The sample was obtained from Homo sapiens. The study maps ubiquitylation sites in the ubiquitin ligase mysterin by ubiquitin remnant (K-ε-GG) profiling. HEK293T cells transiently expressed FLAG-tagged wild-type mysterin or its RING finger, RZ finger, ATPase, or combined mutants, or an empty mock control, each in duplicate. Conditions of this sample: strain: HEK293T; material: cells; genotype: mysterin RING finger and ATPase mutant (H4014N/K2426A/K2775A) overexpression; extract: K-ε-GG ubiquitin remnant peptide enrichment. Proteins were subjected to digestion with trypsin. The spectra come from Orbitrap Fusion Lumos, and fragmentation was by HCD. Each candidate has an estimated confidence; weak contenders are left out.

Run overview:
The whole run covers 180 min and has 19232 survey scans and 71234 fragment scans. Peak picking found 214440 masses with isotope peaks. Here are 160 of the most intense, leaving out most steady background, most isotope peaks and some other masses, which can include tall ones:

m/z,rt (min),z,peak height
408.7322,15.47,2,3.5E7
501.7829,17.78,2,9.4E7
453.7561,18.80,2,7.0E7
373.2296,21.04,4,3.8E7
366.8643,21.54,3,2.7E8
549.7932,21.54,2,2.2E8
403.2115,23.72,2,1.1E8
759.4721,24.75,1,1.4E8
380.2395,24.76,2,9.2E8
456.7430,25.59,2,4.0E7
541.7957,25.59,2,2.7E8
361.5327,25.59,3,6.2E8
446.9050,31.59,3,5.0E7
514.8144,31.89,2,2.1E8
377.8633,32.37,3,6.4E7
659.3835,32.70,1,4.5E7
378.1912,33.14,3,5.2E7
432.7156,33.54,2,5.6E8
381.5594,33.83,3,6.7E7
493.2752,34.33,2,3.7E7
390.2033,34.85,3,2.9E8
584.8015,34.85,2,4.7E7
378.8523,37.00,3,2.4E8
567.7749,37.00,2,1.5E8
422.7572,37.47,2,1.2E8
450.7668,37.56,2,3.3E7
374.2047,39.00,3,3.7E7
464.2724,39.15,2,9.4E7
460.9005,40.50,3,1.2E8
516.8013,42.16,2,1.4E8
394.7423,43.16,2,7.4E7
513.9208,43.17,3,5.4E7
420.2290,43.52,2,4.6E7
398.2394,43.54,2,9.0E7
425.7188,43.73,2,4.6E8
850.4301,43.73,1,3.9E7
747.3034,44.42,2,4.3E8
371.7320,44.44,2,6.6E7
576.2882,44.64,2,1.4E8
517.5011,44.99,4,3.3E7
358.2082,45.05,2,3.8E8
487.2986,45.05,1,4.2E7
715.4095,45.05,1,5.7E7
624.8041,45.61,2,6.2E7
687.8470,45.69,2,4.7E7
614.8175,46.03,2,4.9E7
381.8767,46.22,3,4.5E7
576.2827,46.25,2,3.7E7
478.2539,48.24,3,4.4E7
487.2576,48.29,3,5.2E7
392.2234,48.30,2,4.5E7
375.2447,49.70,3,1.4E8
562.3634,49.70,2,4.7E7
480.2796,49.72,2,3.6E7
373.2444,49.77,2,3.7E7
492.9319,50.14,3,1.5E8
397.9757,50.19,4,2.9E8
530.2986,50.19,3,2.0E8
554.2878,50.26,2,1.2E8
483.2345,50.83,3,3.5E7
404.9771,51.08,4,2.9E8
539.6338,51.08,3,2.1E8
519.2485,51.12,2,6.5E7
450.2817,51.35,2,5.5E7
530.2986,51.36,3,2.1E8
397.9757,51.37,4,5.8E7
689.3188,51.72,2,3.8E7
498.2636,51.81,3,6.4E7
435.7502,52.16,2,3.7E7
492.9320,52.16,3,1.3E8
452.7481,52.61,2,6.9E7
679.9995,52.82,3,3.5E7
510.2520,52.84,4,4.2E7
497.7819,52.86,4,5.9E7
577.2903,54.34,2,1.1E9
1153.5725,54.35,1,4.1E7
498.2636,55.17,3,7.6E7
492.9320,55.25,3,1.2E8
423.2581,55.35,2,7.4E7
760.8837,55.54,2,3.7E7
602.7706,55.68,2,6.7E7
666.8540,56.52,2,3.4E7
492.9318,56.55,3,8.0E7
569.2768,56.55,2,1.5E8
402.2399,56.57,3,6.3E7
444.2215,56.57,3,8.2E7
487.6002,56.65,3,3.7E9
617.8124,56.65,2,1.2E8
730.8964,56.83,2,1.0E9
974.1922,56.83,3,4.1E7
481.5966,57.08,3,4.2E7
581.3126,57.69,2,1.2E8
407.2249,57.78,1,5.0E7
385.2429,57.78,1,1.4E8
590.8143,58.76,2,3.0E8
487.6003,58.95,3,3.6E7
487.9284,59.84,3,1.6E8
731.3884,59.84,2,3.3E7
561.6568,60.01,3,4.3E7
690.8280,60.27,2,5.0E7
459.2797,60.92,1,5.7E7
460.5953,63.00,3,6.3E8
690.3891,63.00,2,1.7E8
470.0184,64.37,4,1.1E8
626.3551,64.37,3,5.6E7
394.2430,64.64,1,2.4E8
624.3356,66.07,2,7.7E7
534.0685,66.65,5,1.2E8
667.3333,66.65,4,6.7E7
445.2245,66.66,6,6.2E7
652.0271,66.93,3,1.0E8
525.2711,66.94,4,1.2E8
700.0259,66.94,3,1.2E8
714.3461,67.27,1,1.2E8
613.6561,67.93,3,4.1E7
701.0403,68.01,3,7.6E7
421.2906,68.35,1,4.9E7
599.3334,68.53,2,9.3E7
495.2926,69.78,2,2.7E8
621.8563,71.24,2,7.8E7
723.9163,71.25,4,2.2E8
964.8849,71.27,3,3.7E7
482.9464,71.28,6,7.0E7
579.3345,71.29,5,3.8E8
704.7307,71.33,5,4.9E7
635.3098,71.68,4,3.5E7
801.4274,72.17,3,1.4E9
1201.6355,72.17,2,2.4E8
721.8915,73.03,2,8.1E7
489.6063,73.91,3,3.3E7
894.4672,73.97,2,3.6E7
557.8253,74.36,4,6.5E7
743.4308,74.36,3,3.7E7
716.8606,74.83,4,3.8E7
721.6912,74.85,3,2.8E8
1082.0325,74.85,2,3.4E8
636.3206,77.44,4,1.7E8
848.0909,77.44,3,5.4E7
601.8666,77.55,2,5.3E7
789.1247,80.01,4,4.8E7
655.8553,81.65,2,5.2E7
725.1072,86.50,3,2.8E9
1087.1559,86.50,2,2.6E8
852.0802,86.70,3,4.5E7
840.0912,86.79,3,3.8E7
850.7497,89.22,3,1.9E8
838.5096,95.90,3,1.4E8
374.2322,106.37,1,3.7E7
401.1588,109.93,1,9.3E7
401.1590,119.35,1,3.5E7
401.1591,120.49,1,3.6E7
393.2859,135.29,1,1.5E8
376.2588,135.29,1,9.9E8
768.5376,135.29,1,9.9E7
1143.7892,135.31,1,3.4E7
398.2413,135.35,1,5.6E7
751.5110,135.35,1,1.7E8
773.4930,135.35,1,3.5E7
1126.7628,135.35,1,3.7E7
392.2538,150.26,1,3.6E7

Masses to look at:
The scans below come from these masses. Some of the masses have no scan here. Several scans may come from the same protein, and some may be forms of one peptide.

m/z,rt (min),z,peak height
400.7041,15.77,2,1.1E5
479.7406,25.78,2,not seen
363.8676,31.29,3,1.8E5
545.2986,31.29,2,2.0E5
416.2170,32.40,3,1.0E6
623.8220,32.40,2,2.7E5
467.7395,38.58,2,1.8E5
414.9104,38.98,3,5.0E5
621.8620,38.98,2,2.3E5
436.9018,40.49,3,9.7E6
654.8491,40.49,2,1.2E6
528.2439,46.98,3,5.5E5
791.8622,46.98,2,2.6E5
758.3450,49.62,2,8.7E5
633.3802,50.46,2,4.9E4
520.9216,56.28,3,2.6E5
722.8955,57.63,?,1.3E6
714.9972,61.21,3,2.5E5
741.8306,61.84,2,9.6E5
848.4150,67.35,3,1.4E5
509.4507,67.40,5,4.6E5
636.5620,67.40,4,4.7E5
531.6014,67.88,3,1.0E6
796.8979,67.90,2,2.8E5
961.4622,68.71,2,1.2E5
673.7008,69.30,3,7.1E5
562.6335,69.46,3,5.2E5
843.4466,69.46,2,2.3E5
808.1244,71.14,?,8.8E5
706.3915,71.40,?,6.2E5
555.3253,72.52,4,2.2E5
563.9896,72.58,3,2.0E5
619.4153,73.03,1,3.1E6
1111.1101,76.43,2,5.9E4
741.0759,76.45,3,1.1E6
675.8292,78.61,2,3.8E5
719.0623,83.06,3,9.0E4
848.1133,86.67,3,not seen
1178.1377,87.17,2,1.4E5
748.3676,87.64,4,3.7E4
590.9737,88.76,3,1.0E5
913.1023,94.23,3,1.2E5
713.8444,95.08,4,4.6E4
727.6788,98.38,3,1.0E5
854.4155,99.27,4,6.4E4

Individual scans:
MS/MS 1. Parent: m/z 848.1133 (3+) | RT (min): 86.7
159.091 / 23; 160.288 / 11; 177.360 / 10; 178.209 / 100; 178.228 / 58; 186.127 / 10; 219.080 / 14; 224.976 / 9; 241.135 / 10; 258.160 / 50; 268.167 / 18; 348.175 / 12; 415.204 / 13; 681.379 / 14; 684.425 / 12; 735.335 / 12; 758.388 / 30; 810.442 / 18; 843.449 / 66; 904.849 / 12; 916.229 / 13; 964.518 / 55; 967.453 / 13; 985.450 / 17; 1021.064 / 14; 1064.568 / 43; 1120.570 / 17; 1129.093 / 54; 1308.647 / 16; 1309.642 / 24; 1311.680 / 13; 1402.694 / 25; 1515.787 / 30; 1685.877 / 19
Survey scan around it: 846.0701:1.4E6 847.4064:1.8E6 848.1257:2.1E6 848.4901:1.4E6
Candidate peptides:
1. WVESLK(gg)GILADEDSSRPVWLK | 90%
Source protein: Fatty acid synthase (FASN, P49327)
Labelled peaks:
159.091 → Imm-W
258.160 → a2+
415.204 → b3+
758.388 → y13++
843.449 → y15++
964.518 → y16++
1021.064 → y17++
1064.568 → y18++
1120.570 → y19-NH3++
1129.093 → y19++
1402.694 → y12+
1515.787 → y13+
1685.877 → y15+

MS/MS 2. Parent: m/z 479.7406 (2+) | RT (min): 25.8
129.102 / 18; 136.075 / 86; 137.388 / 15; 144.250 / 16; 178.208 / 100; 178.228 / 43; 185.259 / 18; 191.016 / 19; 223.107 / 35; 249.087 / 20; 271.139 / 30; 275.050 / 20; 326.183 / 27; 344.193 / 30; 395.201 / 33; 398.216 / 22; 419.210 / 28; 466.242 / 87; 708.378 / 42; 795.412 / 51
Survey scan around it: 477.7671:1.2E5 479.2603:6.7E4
Candidate peptides:
1. YSK(gg)AYGR | 99%
Source protein: Small glutamine-rich tetratricopeptide repeat-containing protein alpha (SGTA, O43765) (or a close relative)
Labelled peaks:
136.075 → Imm-Y
223.107 → a2+
395.201 → y3+
398.216 → y6++
466.242 → y4+
708.378 → y5+
795.412 → y6+

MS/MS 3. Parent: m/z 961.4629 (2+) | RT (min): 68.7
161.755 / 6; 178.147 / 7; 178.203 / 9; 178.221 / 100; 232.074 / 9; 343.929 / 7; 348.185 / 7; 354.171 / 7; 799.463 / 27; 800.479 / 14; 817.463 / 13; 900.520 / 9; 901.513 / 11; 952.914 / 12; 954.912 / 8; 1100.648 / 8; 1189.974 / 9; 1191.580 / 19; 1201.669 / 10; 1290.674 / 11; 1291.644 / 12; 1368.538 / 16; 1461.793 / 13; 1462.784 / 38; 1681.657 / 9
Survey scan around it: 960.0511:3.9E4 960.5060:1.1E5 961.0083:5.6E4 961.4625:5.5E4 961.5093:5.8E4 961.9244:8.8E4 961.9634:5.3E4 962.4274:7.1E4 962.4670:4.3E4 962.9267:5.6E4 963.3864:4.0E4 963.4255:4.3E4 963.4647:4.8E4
Candidate peptides:
1. AC(cam)LDTAVENMPSLK(gg)MK | 75%
2. AC(cam)LDTAVENMPSLKMK(gg) | 15%
Source protein: Fatty acid synthase (FASN, P49327)
Labelled peaks for the first candidate:
232.074 → b2+
799.463 → y6-H2O+
817.463 → y6+
1191.580 → y9+
1290.674 → y10+

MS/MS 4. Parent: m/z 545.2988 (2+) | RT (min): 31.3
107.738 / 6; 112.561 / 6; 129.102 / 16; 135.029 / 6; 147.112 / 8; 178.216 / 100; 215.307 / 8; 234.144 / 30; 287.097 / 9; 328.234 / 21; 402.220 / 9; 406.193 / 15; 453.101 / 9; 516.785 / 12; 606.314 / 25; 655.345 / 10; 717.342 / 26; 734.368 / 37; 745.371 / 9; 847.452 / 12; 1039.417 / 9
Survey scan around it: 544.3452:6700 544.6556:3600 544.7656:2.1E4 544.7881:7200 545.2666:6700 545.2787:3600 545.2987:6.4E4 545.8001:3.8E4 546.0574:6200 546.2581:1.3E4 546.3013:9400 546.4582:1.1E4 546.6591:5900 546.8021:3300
Candidate peptides:
1. K(gg)IQSLGDSK | 99%
Source protein: Alanine--tRNA ligase, cytoplasmic (AARS1, P49588)
Labelled peaks:
129.102 → y1-H2O+
147.112 → y1+
234.144 → y2+
328.234 → a2+
406.193 → y4+
606.314 → y6+
717.342 → y7-NH3+
734.368 → y7+
847.452 → y8+

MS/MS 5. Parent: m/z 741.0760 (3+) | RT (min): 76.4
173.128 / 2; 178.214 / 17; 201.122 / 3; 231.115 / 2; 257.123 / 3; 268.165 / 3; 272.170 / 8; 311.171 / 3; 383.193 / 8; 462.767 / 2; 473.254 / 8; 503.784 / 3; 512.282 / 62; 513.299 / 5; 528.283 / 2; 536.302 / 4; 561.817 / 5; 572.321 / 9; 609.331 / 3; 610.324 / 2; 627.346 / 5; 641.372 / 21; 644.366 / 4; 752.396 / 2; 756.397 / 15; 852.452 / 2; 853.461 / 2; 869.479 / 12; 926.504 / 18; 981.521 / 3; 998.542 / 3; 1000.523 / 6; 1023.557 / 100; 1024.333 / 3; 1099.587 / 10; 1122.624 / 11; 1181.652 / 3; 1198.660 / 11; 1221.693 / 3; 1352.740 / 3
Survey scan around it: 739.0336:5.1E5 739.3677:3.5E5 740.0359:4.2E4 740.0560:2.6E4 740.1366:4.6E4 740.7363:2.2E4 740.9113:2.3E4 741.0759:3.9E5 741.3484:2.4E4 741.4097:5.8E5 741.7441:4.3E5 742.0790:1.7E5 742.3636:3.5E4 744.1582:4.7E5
Candidate peptides:
1. VTQQGLK(gg)MVVPGLDGAQIPR | 99%
Source protein: Fatty acid synthase (FASN, P49327)
Labelled peaks:
173.128 → a2+
201.122 → b2+
231.115 → MV internal
257.123 → QQ internal
268.165 → PGL internal
272.170 → y2+
311.171 → b3-H2O+
383.193 → PGLD internal
473.254 → K(gg)MV internal
512.282 → y10++
561.817 → y11++
572.321 → K(gg)MVV internal
609.331 → b6-H2O+
610.324 → b6-NH3+
627.346 → b6+
641.372 → y6+
756.397 → y7+
852.452 → b7-NH3+
853.461 → b7-NH3+ isotope
869.479 → b7+
926.504 → y9+
1000.523 → b8+
1023.557 → y10+
1099.587 → b9+
1122.624 → y11+
1198.660 → b10+
1221.693 → y12+
1352.740 → b12+

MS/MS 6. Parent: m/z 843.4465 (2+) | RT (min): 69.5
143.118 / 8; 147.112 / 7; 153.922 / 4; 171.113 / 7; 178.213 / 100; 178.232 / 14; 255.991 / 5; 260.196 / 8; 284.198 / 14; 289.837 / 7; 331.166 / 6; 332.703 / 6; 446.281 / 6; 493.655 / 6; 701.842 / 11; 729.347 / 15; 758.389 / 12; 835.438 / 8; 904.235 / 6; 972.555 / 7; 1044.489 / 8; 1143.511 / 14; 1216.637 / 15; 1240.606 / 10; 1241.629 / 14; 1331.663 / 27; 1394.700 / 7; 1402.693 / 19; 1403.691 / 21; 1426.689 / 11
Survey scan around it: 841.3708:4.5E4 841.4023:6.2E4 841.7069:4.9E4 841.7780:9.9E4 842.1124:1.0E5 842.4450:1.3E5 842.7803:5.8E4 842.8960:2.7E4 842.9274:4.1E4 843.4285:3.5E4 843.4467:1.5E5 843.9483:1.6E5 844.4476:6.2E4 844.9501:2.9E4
Candidate peptides:
1. GILADEDSSRPVWLK | 99%
Source protein: Fatty acid synthase (FASN, P49327)
Labelled peaks:
143.118 → a2+
147.112 → y1+
171.113 → b2+
260.196 → y2+
284.198 → b3+
446.281 → y3+
701.842 → y12++
758.389 → y13++
972.555 → y8+
1044.489 → b10+
1216.637 → y10+
1240.606 → b12+
1331.663 → y11+
1402.693 → y12+
1403.691 → y12+ isotope
1426.689 → b13+

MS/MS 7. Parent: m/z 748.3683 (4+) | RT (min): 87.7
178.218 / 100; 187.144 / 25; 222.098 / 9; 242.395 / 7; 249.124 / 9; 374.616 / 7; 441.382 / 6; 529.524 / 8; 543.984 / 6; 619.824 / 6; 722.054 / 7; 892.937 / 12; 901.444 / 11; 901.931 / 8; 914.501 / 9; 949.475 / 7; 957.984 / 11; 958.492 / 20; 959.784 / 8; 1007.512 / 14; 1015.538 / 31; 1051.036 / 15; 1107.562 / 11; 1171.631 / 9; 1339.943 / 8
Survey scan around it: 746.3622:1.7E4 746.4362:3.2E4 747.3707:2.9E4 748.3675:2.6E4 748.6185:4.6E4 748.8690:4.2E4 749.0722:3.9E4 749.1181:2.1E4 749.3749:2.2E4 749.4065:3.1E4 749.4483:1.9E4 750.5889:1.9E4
Candidate peptides:
1. EFNEEGALSVLQQFK(gg)ESDLSHVQNK | 65%
2. EFNEEGALSVLQQFKESDLSHVQNK(gg) | 20%
Source protein: Heterogeneous nuclear ribonucleoprotein R (HNRNPR, O43390)
Labelled peaks for the first candidate:
249.124 → a2+
892.937 → y14-NH3++
901.444 → y14++
949.475 → y15-NH3++
957.984 → y15++
958.492 → y15++ isotope
1007.512 → y16++
1051.036 → y17++
1107.562 → y18++
1171.631 → y20++

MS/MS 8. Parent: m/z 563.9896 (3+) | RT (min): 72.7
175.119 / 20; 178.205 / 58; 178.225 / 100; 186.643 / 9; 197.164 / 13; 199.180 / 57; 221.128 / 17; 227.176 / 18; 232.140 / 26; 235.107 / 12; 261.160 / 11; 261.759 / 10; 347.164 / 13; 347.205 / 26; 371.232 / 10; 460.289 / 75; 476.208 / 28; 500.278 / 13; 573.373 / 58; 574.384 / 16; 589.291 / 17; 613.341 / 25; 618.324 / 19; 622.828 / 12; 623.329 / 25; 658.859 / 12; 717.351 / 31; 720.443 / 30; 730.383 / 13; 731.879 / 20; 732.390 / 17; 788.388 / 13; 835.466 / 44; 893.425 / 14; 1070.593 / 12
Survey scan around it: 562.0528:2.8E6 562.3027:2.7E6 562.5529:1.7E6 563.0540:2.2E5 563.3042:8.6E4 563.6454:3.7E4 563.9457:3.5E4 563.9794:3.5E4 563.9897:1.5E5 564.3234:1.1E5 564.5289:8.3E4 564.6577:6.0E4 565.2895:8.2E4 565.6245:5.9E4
Candidate peptides:
1. KIEEIK(gg)DFLLTAR | 95%
Source protein: Large ribosomal subunit protein eL38 (RPL38, P63173)
Labelled peaks:
175.119 → y1+
347.205 → y3+
371.232 → b3+
460.289 → y4+
500.278 → b4+
573.373 → y5+
618.324 → IK(gg)DF internal
720.443 → y6+
835.466 → y7+

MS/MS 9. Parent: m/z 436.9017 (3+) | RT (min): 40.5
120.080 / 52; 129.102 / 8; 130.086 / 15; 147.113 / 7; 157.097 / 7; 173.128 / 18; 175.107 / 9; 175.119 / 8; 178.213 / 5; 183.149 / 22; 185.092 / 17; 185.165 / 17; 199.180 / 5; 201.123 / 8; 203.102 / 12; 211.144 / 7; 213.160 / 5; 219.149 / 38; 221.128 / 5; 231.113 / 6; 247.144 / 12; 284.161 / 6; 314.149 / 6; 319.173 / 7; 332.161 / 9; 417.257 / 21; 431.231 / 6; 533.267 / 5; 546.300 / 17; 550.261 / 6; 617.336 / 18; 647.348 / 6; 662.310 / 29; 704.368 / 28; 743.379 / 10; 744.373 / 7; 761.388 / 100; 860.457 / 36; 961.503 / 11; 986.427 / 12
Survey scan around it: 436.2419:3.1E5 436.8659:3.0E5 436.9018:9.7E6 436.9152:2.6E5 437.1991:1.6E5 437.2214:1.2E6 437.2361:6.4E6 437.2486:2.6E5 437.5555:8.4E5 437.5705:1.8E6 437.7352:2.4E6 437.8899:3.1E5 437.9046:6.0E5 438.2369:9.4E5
Candidate peptides:
1. VFTTVGSAEK(gg)R | 99%
Source protein: Fatty acid synthase (FASN, P49327)
Labelled peaks:
120.080 → Imm-F
129.102 → VG-CO internal
157.097 → VG internal
173.128 → TV-CO internal
175.107 → TT-CO internal
175.119 → y1+
185.092 → TT-H2O internal
201.123 → TV internal
203.102 → TT internal
219.149 → a2+
247.144 → b2+
417.257 → y2+
546.300 → y3+
617.336 → y4+
704.368 → y5+
743.379 → y6-H2O+
761.388 → y6+
860.457 → y7+
961.503 → y8+

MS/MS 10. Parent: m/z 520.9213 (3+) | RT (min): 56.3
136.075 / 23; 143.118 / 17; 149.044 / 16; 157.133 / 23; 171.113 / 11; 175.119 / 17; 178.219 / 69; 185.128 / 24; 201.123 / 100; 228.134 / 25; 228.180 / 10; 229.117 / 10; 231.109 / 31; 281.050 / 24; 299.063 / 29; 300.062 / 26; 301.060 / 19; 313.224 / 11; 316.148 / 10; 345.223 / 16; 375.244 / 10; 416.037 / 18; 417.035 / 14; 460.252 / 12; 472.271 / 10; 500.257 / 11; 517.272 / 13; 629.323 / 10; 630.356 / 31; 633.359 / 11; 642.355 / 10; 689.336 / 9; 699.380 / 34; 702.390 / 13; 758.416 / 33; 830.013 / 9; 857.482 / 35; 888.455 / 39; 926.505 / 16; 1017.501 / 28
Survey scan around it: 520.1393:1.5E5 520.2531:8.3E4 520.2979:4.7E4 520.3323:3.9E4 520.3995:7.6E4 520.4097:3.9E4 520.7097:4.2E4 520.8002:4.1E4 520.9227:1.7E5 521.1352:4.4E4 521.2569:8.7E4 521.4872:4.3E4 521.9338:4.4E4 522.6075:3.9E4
Candidate peptides:
1. DISDIEGEK(gg)DGIR | 99%
Source protein: Hexokinase-2 (HK2, P52789)
Labelled peaks:
175.119 → y1+
201.123 → a2+
229.117 → b2+
316.148 → b3+
345.223 → y3+
460.252 → y4+
702.390 → y5+
888.455 → y7+
1017.501 → y8+
Further peaks fit a co-eluting peptide: AIVQLVNER, charge 2, m/z 521.31; its peaks: b2+ 185.128, y4+ 517.272, y5+ 630.356, y6+ 758.416, y7+ 857.482

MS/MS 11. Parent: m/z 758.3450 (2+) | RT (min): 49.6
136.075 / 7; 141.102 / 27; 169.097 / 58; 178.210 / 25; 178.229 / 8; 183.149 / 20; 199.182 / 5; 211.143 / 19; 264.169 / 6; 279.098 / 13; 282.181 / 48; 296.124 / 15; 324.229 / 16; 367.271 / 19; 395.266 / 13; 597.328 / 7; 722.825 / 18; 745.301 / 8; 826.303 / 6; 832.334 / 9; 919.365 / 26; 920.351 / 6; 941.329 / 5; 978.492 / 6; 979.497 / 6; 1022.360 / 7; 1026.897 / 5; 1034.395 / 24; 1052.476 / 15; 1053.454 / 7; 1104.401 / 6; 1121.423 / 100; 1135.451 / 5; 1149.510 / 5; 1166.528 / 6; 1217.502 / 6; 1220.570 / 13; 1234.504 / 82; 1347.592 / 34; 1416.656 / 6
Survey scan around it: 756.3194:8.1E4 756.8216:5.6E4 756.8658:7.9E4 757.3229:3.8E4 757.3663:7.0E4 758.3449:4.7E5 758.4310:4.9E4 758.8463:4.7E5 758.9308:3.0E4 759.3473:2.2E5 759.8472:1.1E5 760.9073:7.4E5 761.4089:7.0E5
Candidate peptides: none found

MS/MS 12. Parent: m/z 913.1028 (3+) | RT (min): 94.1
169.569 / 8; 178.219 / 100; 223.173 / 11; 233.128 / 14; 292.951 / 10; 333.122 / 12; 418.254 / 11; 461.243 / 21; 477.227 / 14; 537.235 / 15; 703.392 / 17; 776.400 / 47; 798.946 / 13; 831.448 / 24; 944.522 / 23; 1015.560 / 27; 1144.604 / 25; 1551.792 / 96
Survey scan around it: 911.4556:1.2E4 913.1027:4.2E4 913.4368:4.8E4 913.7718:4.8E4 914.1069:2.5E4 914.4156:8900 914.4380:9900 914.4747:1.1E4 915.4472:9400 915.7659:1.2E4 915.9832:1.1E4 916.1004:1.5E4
Candidate peptides:
1. MSNYDTDLFVPYFEAIQK(gg)GTGAR | 90%
Source protein: Alanine--tRNA ligase, cytoplasmic (AARS1, P49588)
Labelled peaks:
333.122 → b3+
461.243 → y5+
537.235 → PYFE internal
703.392 → y6+
776.400 → y13++
831.448 → y7+
944.522 → y8+
1015.560 → y9+
1144.604 → y10+
1551.792 → y13+

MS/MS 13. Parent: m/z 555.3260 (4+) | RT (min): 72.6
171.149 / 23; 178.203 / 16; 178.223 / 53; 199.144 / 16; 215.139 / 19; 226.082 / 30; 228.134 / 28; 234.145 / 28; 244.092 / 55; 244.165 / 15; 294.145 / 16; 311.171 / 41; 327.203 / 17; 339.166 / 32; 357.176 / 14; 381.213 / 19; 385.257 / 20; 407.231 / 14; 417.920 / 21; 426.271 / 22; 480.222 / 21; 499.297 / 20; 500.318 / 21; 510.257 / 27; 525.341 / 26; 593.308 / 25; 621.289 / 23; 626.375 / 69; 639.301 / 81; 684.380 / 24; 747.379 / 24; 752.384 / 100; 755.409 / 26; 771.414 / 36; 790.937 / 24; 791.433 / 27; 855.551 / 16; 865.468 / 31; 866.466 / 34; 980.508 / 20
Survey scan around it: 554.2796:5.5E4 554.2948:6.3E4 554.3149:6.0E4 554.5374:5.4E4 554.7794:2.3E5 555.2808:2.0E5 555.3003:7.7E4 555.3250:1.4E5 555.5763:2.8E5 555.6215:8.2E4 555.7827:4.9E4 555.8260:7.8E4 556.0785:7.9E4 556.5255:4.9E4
Candidate peptides:
1. VVVQVLAEEPEAVLK(gg)GAKPK | 80%
2. VVVQVLAEEPEAVLKGAK(gg)PK | 5%
Source protein: Fatty acid synthase (FASN, P49327)
Labelled peaks for the first candidate:
171.149 → a2+
199.144 → b2+
244.165 → y2+
327.203 → VVQ internal
417.920 → y11+++
426.271 → b4+
499.297 → K(gg)GAK internal
500.318 → y5+
525.341 → b5+
626.375 → y11++
790.937 → y14++
791.433 → y14++ isotope
855.551 → y7+
Further peaks fit a co-eluting peptide: ENILEEFSK, charge 2, m/z 554.78; its peaks: y2+ 234.145, b2+ 244.092, b3+ 357.176, y3+ 381.213, y4+ 510.257, y5+ 639.301, y6+ 752.384, y7+ 865.468

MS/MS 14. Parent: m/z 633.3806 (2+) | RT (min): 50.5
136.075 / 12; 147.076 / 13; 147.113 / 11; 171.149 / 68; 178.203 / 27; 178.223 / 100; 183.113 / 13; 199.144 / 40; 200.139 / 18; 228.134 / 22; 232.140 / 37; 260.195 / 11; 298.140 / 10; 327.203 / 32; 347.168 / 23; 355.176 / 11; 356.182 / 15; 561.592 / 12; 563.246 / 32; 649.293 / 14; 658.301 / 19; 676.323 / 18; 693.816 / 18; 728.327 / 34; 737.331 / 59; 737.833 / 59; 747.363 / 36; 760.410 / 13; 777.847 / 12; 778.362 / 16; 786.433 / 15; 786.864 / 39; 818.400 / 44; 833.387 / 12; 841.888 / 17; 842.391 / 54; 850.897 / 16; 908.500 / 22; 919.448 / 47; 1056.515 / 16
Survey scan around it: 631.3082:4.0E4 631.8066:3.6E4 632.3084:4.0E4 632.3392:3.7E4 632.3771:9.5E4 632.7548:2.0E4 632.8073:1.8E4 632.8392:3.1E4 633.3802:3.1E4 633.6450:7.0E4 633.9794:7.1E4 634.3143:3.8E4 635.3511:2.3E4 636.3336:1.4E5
Candidate peptides: none found
Several fragments fit a peptide of similar m/z: VVQVSAGDSHTAALTDDGR, charge 3, m/z 633.65; its peaks: b2+ 199.144, y2+ 232.140, b3+ 327.203, y3+ 347.168, y5+ 563.246, y6+ 676.323, y7+ 747.363, y8+ 818.400, y9+ 919.448

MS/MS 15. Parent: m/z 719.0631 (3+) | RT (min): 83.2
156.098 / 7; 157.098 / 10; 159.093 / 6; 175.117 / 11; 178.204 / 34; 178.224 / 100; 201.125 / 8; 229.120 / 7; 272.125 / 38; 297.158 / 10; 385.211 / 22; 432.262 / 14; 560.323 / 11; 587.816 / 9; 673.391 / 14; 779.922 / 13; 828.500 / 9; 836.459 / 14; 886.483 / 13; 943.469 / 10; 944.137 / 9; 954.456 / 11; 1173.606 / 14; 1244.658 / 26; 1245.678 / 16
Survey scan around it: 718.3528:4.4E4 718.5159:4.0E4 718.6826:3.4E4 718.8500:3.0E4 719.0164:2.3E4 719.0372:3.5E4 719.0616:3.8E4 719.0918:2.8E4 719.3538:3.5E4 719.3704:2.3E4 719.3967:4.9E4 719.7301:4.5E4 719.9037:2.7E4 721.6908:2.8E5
Candidate peptides:
1. GVDLVLNSLAEEK(gg)LQASVR | 99%
Source protein: Fatty acid synthase (FASN, P49327)
Labelled peaks:
157.098 → b2+
175.117 → y1+
201.125 → SL internal
229.120 → DL internal
272.125 → b3+
385.211 → b4+
432.262 → y4+
560.323 → y5+
673.391 → y6+
779.922 → y13++
836.459 → y14++
1173.606 → y9+
1244.658 → y10+

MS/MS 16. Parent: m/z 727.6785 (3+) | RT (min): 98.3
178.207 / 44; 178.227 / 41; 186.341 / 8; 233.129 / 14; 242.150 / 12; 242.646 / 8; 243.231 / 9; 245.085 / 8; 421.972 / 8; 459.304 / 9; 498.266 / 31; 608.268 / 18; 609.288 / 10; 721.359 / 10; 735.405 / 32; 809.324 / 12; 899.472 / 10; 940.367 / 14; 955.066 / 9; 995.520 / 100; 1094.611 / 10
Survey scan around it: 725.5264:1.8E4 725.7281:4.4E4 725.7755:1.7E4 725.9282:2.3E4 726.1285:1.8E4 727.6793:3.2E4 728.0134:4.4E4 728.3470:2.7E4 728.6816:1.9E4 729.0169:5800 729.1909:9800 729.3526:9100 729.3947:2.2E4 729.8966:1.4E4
Candidate peptides:
1. MSNYDTDLFVPYFEAIQK | 60%
Source protein: Alanine--tRNA ligase, cytoplasmic (AARS1, P49588), if the peptide is right
Labelled peaks:
242.150 → IQ internal
498.266 → y8++
608.268 → PYFEA internal
721.359 → PYFEAI internal
735.405 → y6+
940.367 → b8+
995.520 → y8+

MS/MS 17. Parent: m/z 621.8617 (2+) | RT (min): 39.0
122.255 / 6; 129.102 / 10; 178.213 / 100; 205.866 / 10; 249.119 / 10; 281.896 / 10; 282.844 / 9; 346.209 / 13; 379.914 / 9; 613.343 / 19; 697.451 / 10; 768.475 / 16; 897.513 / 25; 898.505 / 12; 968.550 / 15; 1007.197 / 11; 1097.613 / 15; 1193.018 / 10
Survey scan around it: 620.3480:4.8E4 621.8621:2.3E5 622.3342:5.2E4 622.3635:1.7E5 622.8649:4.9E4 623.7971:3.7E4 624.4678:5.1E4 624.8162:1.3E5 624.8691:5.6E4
Candidate peptides:
1. RIVAVTGAEAQK | 90%
Source protein: Alanine--tRNA ligase, cytoplasmic (AARS1, P49588)
Labelled peaks:
129.102 → y1-H2O+
346.209 → y3+
613.343 → precursor-NH3++
768.475 → b8+
897.513 → b9+
968.550 → b10+

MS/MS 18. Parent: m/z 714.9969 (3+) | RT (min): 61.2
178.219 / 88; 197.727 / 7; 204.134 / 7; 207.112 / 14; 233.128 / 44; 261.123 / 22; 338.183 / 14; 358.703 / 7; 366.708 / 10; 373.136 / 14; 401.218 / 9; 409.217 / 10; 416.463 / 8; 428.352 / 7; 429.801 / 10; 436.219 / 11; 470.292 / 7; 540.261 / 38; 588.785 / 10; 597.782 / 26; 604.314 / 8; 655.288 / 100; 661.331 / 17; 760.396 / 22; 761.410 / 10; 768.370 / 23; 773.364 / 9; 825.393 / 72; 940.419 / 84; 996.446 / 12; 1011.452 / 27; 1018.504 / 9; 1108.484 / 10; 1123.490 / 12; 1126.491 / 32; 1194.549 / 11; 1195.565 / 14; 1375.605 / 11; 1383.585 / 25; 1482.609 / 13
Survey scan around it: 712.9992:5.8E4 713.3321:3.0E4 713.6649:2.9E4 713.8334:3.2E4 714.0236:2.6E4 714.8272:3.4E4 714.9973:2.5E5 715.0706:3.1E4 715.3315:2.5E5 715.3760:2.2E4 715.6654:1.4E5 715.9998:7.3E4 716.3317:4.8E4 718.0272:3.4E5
Candidate peptides:
1. PYTGK(gg)VGAEDADGIDMAYR | 99%
Source protein: Alanine--tRNA ligase, cytoplasmic (AARS1, P49588)
Labelled peaks:
233.128 → a2+
261.123 → b2+
338.183 → y2+
373.136 → GAED internal
401.218 → TGK(gg) internal
409.217 → y3+
436.219 → b8-NH3++
540.261 → y4+
655.288 → y5+
661.331 → b5+
760.396 → b6+
768.370 → y6+
825.393 → y7+
940.419 → y8+
1011.452 → y9+
1108.484 → y10-H2O+
1126.491 → y10+
1375.605 → b13+
1383.585 → y13+

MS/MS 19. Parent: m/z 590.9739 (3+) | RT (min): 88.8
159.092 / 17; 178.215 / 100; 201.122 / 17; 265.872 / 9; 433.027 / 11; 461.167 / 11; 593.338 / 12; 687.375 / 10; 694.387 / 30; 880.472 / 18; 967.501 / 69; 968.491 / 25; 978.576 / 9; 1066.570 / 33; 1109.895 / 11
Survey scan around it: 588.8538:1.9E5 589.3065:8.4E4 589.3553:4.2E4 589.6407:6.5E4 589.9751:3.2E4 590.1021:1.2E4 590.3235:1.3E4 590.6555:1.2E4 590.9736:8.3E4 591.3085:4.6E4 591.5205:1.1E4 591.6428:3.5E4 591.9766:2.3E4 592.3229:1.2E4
Candidate peptides:
1. LDESFLVSWTK(gg)GFK | 85%
2. LDESFLVSWTKGFK(gg) | 5%
Source protein: Hexokinase-2 (HK2, P52789)
Labelled peaks for the first candidate:
159.092 → Imm-W
201.122 → a2+
593.338 → y4+
694.387 → y5+
880.472 → y6+
967.501 → y7+
1066.570 → y8+

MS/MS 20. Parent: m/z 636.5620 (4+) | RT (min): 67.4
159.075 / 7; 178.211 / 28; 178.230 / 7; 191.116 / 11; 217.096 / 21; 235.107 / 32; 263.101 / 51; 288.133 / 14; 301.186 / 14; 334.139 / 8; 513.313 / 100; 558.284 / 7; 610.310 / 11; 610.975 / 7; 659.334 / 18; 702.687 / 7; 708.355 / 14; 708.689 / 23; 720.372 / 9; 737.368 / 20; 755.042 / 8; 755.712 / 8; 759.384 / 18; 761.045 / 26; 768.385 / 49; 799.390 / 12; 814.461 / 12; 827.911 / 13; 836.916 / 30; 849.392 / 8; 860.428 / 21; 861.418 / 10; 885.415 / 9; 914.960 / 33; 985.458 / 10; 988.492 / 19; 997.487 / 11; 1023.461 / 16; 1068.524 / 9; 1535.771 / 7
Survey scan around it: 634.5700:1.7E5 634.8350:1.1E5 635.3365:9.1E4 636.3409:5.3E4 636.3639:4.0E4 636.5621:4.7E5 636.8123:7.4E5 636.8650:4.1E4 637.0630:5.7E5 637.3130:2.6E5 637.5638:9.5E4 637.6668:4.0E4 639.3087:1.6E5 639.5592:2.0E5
Candidate peptides:
1. FDASFFGVHPK(gg)QAHTMDPQLR | 99%
Source protein: Fatty acid synthase (FASN, P49327)
Labelled peaks:
159.075 → AS internal
235.107 → a2+
263.101 → b2+
334.139 → b3+
513.313 → y4+
558.284 → y13+++
610.310 → y15+++
659.334 → y16+++
708.355 → y17+++
708.689 → y17+++ isotope
737.368 → y18+++
759.384 → y6+
761.045 → y19+++
768.385 → y12++
799.390 → y20+++
827.911 → y13-H2O++
836.916 → y13++
860.428 → y7+
914.960 → y15++
988.492 → y16++
997.487 → y8+
1068.524 → y9+
1535.771 → y12+

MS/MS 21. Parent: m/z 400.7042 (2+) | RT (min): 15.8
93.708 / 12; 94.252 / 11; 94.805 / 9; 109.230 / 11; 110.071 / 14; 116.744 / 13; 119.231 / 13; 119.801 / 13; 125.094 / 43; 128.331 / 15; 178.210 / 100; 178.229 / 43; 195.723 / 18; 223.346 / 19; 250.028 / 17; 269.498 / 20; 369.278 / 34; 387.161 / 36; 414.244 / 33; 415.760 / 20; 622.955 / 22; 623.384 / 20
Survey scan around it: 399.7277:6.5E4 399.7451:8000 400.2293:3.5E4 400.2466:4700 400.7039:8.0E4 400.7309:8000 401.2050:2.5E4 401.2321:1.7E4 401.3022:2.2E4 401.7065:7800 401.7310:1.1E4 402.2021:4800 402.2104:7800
Candidate peptides: not identified

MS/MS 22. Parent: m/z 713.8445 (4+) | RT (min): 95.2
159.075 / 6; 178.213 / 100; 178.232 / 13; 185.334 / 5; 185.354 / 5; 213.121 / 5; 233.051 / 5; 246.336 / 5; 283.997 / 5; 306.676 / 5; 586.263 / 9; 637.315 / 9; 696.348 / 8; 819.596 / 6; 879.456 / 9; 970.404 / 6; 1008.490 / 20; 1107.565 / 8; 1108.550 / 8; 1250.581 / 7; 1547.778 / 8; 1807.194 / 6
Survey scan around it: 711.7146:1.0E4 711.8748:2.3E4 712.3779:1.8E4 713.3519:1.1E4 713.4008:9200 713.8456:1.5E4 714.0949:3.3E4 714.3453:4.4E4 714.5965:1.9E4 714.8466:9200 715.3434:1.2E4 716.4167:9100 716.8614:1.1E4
Candidate peptides:
1. ADYFNMPVHMVPTELVEK(gg)EFWR | 60%
Source protein: Lysine-specific demethylase 5C (KDM5C, P41229), if the peptide is right
Labelled peaks:
159.075 → a2+
637.315 → y4+
879.456 → y5+
1008.490 → y6+
1107.565 → y7+
1108.550 → b18++
1547.778 → y11+

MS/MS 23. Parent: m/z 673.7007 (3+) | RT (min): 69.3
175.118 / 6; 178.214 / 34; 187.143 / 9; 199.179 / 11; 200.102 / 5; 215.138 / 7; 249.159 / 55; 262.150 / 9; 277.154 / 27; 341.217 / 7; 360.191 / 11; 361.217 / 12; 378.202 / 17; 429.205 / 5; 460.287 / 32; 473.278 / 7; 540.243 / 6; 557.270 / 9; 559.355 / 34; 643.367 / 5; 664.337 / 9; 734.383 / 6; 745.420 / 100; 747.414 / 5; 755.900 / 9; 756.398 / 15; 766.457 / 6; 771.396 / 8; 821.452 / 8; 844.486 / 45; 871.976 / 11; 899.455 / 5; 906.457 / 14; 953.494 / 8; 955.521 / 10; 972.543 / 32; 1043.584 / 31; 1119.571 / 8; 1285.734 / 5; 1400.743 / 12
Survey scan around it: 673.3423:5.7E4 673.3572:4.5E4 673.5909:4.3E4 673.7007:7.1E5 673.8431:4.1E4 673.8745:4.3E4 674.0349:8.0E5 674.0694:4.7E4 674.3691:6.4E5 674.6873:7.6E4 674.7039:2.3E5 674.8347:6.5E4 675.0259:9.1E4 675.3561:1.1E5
Candidate peptides:
1. LYTLQDK(gg)AQVADVVVSR | 99%
Source protein: Fatty acid synthase (FASN, P49327)
Labelled peaks:
175.118 → y1+
187.143 → TL-CO internal
200.102 → AQ internal
215.138 → TL internal
249.159 → a2+
262.150 → y2+
277.154 → b2+
360.191 → b3-H2O+
361.217 → y3+
378.202 → b3+
429.205 → DK(gg)A internal
460.287 → y4+
473.278 → b4-H2O+
557.270 → QDK(gg)A internal
559.355 → y5+
643.367 → y11++
745.420 → y7+
755.900 → y13-H2O++
756.398 → y13-NH3++
771.396 → b13-H2O++
821.452 → y14++
844.486 → y8+
871.976 → y15++
953.494 → y16++
955.521 → y9-NH3+
972.543 → y9+
1043.584 → y10+
1285.734 → y11+
1400.743 → y12+

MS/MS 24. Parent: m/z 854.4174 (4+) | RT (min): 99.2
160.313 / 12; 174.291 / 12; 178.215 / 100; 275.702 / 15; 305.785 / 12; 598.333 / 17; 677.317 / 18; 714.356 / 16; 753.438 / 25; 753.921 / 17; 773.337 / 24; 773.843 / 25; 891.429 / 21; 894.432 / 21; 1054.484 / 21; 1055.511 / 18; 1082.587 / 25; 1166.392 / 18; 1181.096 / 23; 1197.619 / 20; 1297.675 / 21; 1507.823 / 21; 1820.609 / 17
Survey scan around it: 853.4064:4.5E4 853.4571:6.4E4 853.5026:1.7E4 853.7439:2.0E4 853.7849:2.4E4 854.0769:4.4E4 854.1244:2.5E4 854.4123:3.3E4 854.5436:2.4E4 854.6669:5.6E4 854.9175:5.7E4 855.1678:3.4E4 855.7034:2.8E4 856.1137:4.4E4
Candidate peptides:
1. TGNK(gg)YNVYPTYDFAC(cam)PIVDSIEGVTHALR | 60%
Source protein: Bifunctional glutamate/proline--tRNA ligase (EPRS1, P07814), if the peptide is right
Labelled peaks:
753.438 → y7+
753.921 → y14++
891.429 → b7+
1054.484 → b8+
1082.587 → y10+
1181.096 → y21++
1197.619 → y11+

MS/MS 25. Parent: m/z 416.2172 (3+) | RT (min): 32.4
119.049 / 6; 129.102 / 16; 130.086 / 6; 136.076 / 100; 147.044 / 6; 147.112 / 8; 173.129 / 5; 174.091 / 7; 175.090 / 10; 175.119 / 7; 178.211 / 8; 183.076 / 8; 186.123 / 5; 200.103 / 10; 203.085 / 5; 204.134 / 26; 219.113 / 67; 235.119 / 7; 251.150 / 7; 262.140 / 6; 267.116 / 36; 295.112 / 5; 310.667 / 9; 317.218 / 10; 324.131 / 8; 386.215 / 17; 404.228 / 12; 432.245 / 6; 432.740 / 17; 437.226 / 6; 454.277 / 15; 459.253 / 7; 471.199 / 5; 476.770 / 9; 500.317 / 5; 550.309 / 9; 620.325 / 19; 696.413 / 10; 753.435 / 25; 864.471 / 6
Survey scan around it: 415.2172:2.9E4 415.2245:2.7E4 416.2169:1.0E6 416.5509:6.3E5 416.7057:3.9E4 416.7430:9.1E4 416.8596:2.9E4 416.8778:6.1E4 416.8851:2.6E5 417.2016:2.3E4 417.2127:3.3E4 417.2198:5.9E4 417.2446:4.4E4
Candidate peptides:
1. YMAQGK(gg)HIGK | 99%
Source protein: Fatty acid synthase (FASN, P49327)
Labelled peaks:
129.102 → y1-H2O+
130.086 → y1-NH3+
136.076 → Imm-Y
147.112 → y1+
175.090 → MA-CO internal
186.123 → y2-H2O+
200.103 → AQ internal
203.085 → MA internal
204.134 → y2+
251.150 → HI internal
267.116 → a2+
295.112 → b2+
317.218 → y3+
432.740 → y7-NH3++
437.226 → GK(gg)H internal
454.277 → y4+
476.770 → y8++
550.309 → GK(gg)HI internal
696.413 → y5+
753.435 → y6+
864.471 → y7-NH3+

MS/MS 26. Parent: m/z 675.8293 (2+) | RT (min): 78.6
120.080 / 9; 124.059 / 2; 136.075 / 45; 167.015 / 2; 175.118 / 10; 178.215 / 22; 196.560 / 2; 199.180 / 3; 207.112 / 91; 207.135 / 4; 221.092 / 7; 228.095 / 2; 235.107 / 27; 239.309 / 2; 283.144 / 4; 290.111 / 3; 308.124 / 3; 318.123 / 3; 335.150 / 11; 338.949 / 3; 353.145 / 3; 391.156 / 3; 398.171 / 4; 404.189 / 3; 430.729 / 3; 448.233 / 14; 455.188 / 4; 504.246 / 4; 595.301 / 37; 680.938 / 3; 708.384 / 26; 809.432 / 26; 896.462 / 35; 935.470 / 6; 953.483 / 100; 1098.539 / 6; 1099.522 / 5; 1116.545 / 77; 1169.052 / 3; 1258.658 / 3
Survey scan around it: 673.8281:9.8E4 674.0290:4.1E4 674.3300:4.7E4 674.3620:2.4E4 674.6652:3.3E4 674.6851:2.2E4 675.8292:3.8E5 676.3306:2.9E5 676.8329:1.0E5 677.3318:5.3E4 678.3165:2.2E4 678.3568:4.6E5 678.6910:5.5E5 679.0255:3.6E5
Candidate peptides:
1. SFYGSTLFLC(cam)R | 99%
Source protein: Fatty acid synthase (FASN, P49327)
Labelled peaks:
120.080 → Imm-F
136.075 → Imm-Y
175.118 → y1+
207.112 → a2+
221.092 → YG internal
235.107 → b2+
290.111 → YGS-H2O internal
308.124 → YGS internal
318.123 → y2-NH3+
335.150 → y2+
398.171 → b3+
448.233 → y3+
455.188 → b4+
595.301 → y4+
708.384 → y5+
809.432 → y6+
896.462 → y7+
935.470 → y8-H2O+
953.483 → y8+
1098.539 → y9-H2O+
1099.522 → y9-NH3+
1116.545 → y9+

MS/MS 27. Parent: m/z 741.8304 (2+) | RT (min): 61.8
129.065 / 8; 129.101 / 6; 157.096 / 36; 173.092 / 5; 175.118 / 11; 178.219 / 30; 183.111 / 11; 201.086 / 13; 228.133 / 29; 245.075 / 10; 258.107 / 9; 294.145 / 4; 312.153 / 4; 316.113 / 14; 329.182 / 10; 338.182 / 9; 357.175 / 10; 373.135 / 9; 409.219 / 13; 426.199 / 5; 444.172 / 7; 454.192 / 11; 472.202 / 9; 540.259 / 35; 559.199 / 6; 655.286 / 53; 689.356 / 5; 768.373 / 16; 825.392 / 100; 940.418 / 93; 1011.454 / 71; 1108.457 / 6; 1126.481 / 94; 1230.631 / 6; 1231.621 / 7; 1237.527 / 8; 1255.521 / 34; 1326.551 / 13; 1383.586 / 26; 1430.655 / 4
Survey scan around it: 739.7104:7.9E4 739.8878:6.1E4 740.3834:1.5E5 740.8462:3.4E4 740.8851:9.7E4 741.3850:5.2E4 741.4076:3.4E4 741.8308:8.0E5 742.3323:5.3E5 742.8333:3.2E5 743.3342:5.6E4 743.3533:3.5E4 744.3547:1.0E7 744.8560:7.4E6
Against scan 18, this peptide measures about 660.32 Da lighter. Recurring here: that scan's y4+, y5+, y6+, y7+, y8+, y9+, y10+ and y13+.
Candidate peptides:
1. VGAEDADGIDMAYR | 99%
Source protein: Alanine--tRNA ligase, cytoplasmic (AARS1, P49588)
Labelled peaks:
129.065 → GA internal
129.101 → a2+
157.096 → b2+
173.092 → AE-CO internal
175.118 → y1+
201.086 → AE internal
228.133 → b3+
245.075 → ED internal
258.107 → GAE internal
316.113 → AED internal
329.182 → a4+
338.182 → y2+
357.175 → b4+
373.135 → GAED internal
409.219 → y3+
454.192 → b5-H2O+
472.202 → b5+
540.259 → y4+
655.286 → y5+
768.373 → y6+
825.392 → y7+
940.418 → y8+
1011.454 → y9+
1126.481 → y10+
1255.521 → y11+
1326.551 → y12+
1383.586 → y13+

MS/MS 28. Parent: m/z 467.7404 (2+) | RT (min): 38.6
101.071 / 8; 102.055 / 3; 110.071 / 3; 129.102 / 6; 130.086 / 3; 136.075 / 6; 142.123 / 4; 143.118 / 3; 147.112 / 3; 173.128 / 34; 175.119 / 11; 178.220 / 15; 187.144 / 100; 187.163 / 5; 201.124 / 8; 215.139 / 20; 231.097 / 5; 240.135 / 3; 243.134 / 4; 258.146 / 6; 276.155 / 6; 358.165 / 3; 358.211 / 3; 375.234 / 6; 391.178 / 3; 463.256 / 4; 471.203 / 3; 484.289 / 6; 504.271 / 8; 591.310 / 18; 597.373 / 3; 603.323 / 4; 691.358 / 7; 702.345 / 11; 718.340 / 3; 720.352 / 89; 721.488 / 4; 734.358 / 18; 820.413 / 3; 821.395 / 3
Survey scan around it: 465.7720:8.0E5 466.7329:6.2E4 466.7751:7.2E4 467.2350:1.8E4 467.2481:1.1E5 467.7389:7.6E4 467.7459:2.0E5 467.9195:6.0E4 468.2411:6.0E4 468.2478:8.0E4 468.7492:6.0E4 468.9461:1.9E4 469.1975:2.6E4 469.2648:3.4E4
Candidate peptides:
1. TVTEIDEK | 90%
Source protein: Proteasome activator complex subunit 3 (PSME3, P61289)
Labelled peaks:
102.055 → Imm-E
129.102 → y1-H2O+
130.086 → y1-NH3+
147.112 → y1+
173.128 → a2+
201.124 → b2+
258.146 → y2-H2O+
276.155 → y2+
391.178 → y3+
504.271 → y4+
734.358 → y6+

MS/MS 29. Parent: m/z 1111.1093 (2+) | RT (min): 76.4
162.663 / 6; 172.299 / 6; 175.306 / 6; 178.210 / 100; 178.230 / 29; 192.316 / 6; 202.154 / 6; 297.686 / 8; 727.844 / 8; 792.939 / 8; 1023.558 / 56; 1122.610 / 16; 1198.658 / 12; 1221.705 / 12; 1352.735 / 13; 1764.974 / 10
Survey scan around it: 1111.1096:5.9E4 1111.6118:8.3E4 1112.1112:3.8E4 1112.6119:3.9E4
Same neutral mass as scan 5, in a different charge state and at about the same time. Shared peaks include scan 5's b10+, b12+, y10+ and y12+.
Candidate peptides:
1. VTQQGLK(gg)MVVPGLDGAQIPR | 90%
Source protein: Fatty acid synthase (FASN, P49327)
Labelled peaks:
1023.558 → y10+
1198.658 → b10+
1221.705 → y12+
1352.735 → b12+
1764.974 → y16+

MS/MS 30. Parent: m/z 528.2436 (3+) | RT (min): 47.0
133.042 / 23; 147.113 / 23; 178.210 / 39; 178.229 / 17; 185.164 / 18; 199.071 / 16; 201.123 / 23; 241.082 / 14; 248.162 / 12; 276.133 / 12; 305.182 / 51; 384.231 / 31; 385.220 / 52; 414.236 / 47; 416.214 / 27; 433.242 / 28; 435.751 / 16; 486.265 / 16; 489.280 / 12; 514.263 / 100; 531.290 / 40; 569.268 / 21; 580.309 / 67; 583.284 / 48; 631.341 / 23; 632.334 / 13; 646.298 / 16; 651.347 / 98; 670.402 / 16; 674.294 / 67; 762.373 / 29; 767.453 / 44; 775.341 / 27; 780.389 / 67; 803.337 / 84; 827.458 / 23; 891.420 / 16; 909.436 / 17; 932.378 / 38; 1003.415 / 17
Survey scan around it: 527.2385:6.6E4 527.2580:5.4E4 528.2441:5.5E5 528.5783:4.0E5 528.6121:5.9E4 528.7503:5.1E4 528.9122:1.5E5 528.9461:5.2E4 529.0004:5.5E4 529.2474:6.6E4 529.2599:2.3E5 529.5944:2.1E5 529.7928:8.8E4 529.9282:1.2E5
Candidate peptides:
1. RLDEC(cam)EEAFQGTK | 99%
Source protein: Proteasome activator complex subunit 3 (PSME3, P61289)
Labelled peaks:
133.042 → Imm-C(cam)
147.113 → y1+
248.162 → y2+
276.133 → FQ internal
305.182 → y3+
385.220 → b3+
416.214 → y4-NH3+
433.242 → y4+
486.265 → a4+
514.263 → b4+
580.309 → y5+
646.298 → a5+
651.347 → y6+
674.294 → b5+
762.373 → y7-H2O+
775.341 → a6+
780.389 → y7+
803.337 → b6+
891.420 → y8-H2O+
909.436 → y8+
932.378 → b7+
1003.415 → b8+

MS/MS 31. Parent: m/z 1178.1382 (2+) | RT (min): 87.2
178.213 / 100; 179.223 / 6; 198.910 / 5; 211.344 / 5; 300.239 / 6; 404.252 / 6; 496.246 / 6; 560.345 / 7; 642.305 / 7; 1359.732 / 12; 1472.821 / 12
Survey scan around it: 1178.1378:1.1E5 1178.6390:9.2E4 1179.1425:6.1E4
Candidate peptides:
1. AALQEELQLC(cam)K(gg)GLVQALQTK | 60%
Source protein: Fatty acid synthase (FASN, P49327), if the peptide is right
Labelled peaks:
496.246 → b5-NH3+
560.345 → y5+
642.305 → b6+
1359.732 → y11+
1472.821 → y12+

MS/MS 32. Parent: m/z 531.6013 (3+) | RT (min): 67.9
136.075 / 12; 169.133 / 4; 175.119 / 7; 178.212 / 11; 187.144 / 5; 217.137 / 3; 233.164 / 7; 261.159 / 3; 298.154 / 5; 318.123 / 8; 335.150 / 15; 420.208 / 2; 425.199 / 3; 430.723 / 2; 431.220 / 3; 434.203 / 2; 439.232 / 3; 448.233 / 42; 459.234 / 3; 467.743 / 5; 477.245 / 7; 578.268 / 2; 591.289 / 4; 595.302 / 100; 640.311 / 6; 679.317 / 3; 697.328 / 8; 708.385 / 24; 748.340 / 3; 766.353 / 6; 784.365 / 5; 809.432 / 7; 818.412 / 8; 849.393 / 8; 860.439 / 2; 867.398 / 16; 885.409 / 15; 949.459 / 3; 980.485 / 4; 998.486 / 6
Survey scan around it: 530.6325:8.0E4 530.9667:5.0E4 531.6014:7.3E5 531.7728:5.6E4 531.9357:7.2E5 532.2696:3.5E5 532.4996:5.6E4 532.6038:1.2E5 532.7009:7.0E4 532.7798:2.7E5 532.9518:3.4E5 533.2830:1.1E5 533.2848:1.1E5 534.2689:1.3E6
Relative to scan 26, this peptide measures about 242.14 Da heavier. Shared peaks include that scan's y1+, y2+, y3+, y4+, y5+ and y6+. Shifted by that mass: that scan's b2+ to 477.245 (b3+ here), b3+ to 640.311 (b4+ here), b4+ to 697.328 (b5+ here).
Candidate peptides:
1. K(gg)SFYGSTLFLC(cam)R | 99%
Source protein: Fatty acid synthase (FASN, P49327)
Labelled peaks:
136.075 → Imm-Y
175.119 → y1+
233.164 → LF-CO internal
261.159 → LF internal
298.154 → y4++
318.123 → y2-NH3+
335.150 → y2+
434.203 → b7-H2O++
448.233 → y3+
459.234 → b3-H2O+
477.245 → b3+
595.302 → y4+
640.311 → b4+
679.317 → b5-H2O+
697.328 → b5+
708.385 → y5+
766.353 → b6-H2O+
784.365 → b6+
809.432 → y6+
867.398 → b7-H2O+
885.409 → b7+
980.485 → b8-H2O+
998.486 → b8+

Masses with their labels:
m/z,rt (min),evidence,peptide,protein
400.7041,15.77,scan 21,unassigned,-
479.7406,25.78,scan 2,YSK(gg)AYGR,SGTA (or a close relative)
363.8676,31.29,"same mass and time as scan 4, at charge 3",K(gg)IQSLGDSK,AARS1
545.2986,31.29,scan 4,K(gg)IQSLGDSK,AARS1
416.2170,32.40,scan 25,YMAQGK(gg)HIGK,FASN
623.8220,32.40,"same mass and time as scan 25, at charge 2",YMAQGK(gg)HIGK,FASN
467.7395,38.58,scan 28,TVTEIDEK,PSME3
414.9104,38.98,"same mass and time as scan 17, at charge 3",RIVAVTGAEAQK,AARS1
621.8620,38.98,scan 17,RIVAVTGAEAQK,AARS1
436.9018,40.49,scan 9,VFTTVGSAEK(gg)R,FASN
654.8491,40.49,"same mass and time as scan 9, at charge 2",VFTTVGSAEK(gg)R,FASN
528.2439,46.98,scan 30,RLDEC(cam)EEAFQGTK,PSME3
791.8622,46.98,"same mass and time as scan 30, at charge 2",RLDEC(cam)EEAFQGTK,PSME3
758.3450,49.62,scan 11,unassigned,-
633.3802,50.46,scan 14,unassigned,-
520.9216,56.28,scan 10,DISDIEGEK(gg)DGIR,HK2
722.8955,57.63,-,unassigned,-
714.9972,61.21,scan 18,PYTGK(gg)VGAEDADGIDMAYR,AARS1
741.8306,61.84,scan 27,VGAEDADGIDMAYR,AARS1
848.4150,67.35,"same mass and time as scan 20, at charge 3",FDASFFGVHPK(gg)QAHTMDPQLR,FASN
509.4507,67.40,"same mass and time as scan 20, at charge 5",FDASFFGVHPK(gg)QAHTMDPQLR,FASN
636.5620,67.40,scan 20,FDASFFGVHPK(gg)QAHTMDPQLR,FASN
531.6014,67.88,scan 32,K(gg)SFYGSTLFLC(cam)R,FASN
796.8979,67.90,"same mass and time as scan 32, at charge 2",K(gg)SFYGSTLFLC(cam)R,FASN
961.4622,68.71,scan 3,AC(cam)LDTAVENMPSLK(gg)MK (site uncertain),FASN
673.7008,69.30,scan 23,LYTLQDK(gg)AQVADVVVSR,FASN
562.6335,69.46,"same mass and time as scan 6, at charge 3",GILADEDSSRPVWLK,FASN
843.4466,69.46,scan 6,GILADEDSSRPVWLK,FASN
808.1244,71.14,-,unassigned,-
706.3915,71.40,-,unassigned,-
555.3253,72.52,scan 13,VVVQVLAEEPEAVLK(gg)GAKPK (site uncertain),FASN
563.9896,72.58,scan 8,KIEEIK(gg)DFLLTAR,RPL38
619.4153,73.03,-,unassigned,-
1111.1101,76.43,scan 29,VTQQGLK(gg)MVVPGLDGAQIPR,FASN
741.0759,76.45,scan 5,VTQQGLK(gg)MVVPGLDGAQIPR,FASN
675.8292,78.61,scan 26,SFYGSTLFLC(cam)R,FASN
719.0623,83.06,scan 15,GVDLVLNSLAEEK(gg)LQASVR,FASN
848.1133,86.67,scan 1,WVESLK(gg)GILADEDSSRPVWLK,FASN
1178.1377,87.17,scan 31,AALQEELQLC(cam)K(gg)GLVQALQTK (uncertain),"FASN, if the peptide is right"
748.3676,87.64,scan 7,EFNEEGALSVLQQFK(gg)ESDLSHVQNK (site uncertain),HNRNPR
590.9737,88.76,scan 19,LDESFLVSWTK(gg)GFK (site uncertain),HK2
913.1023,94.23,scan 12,MSNYDTDLFVPYFEAIQK(gg)GTGAR,AARS1
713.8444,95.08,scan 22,ADYFNMPVHMVPTELVEK(gg)EFWR (uncertain),"KDM5C, if the peptide is right"
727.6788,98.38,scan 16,MSNYDTDLFVPYFEAIQK (uncertain),"AARS1, if the peptide is right"
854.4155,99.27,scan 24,TGNK(gg)YNVYPTYDFAC(cam)PIVDSIEGVTHALR (uncertain),"EPRS1, if the peptide is right"

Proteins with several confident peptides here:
- Scans 1, 3, 5, 6, 9, 13, 15, 20, 23, 25, 26, 29 and 32: 12 peptides of Fatty acid synthase (FASN, P49327). These scans cover residues 60-80, 1066-1082, 1152-1171, 1226-1241, 1393-1404, 1424-1444, 1695-1705, 1740-1758 and 1842-1871 of its 2511 residues. Scan 31 may belong here too.
- Scans 4, 12, 17, 18 and 27: 5 peptides of Alanine--tRNA ligase, cytoplasmic (AARS1, P49588). These scans cover residues 255-296, 396-404 and 751-762 of its 968 residues. Scan 16 may belong here too.
- Scans 10 and 19: 2 peptides of Hexokinase-2 (HK2, P52789). These scans cover residues 163-176 and 338-350 of its 917 residues.
- Scans 28 and 30: 2 peptides of Proteasome activator complex subunit 3 (PSME3, P61289). These scans cover residues 88-100 and 205-212 of its 254 residues.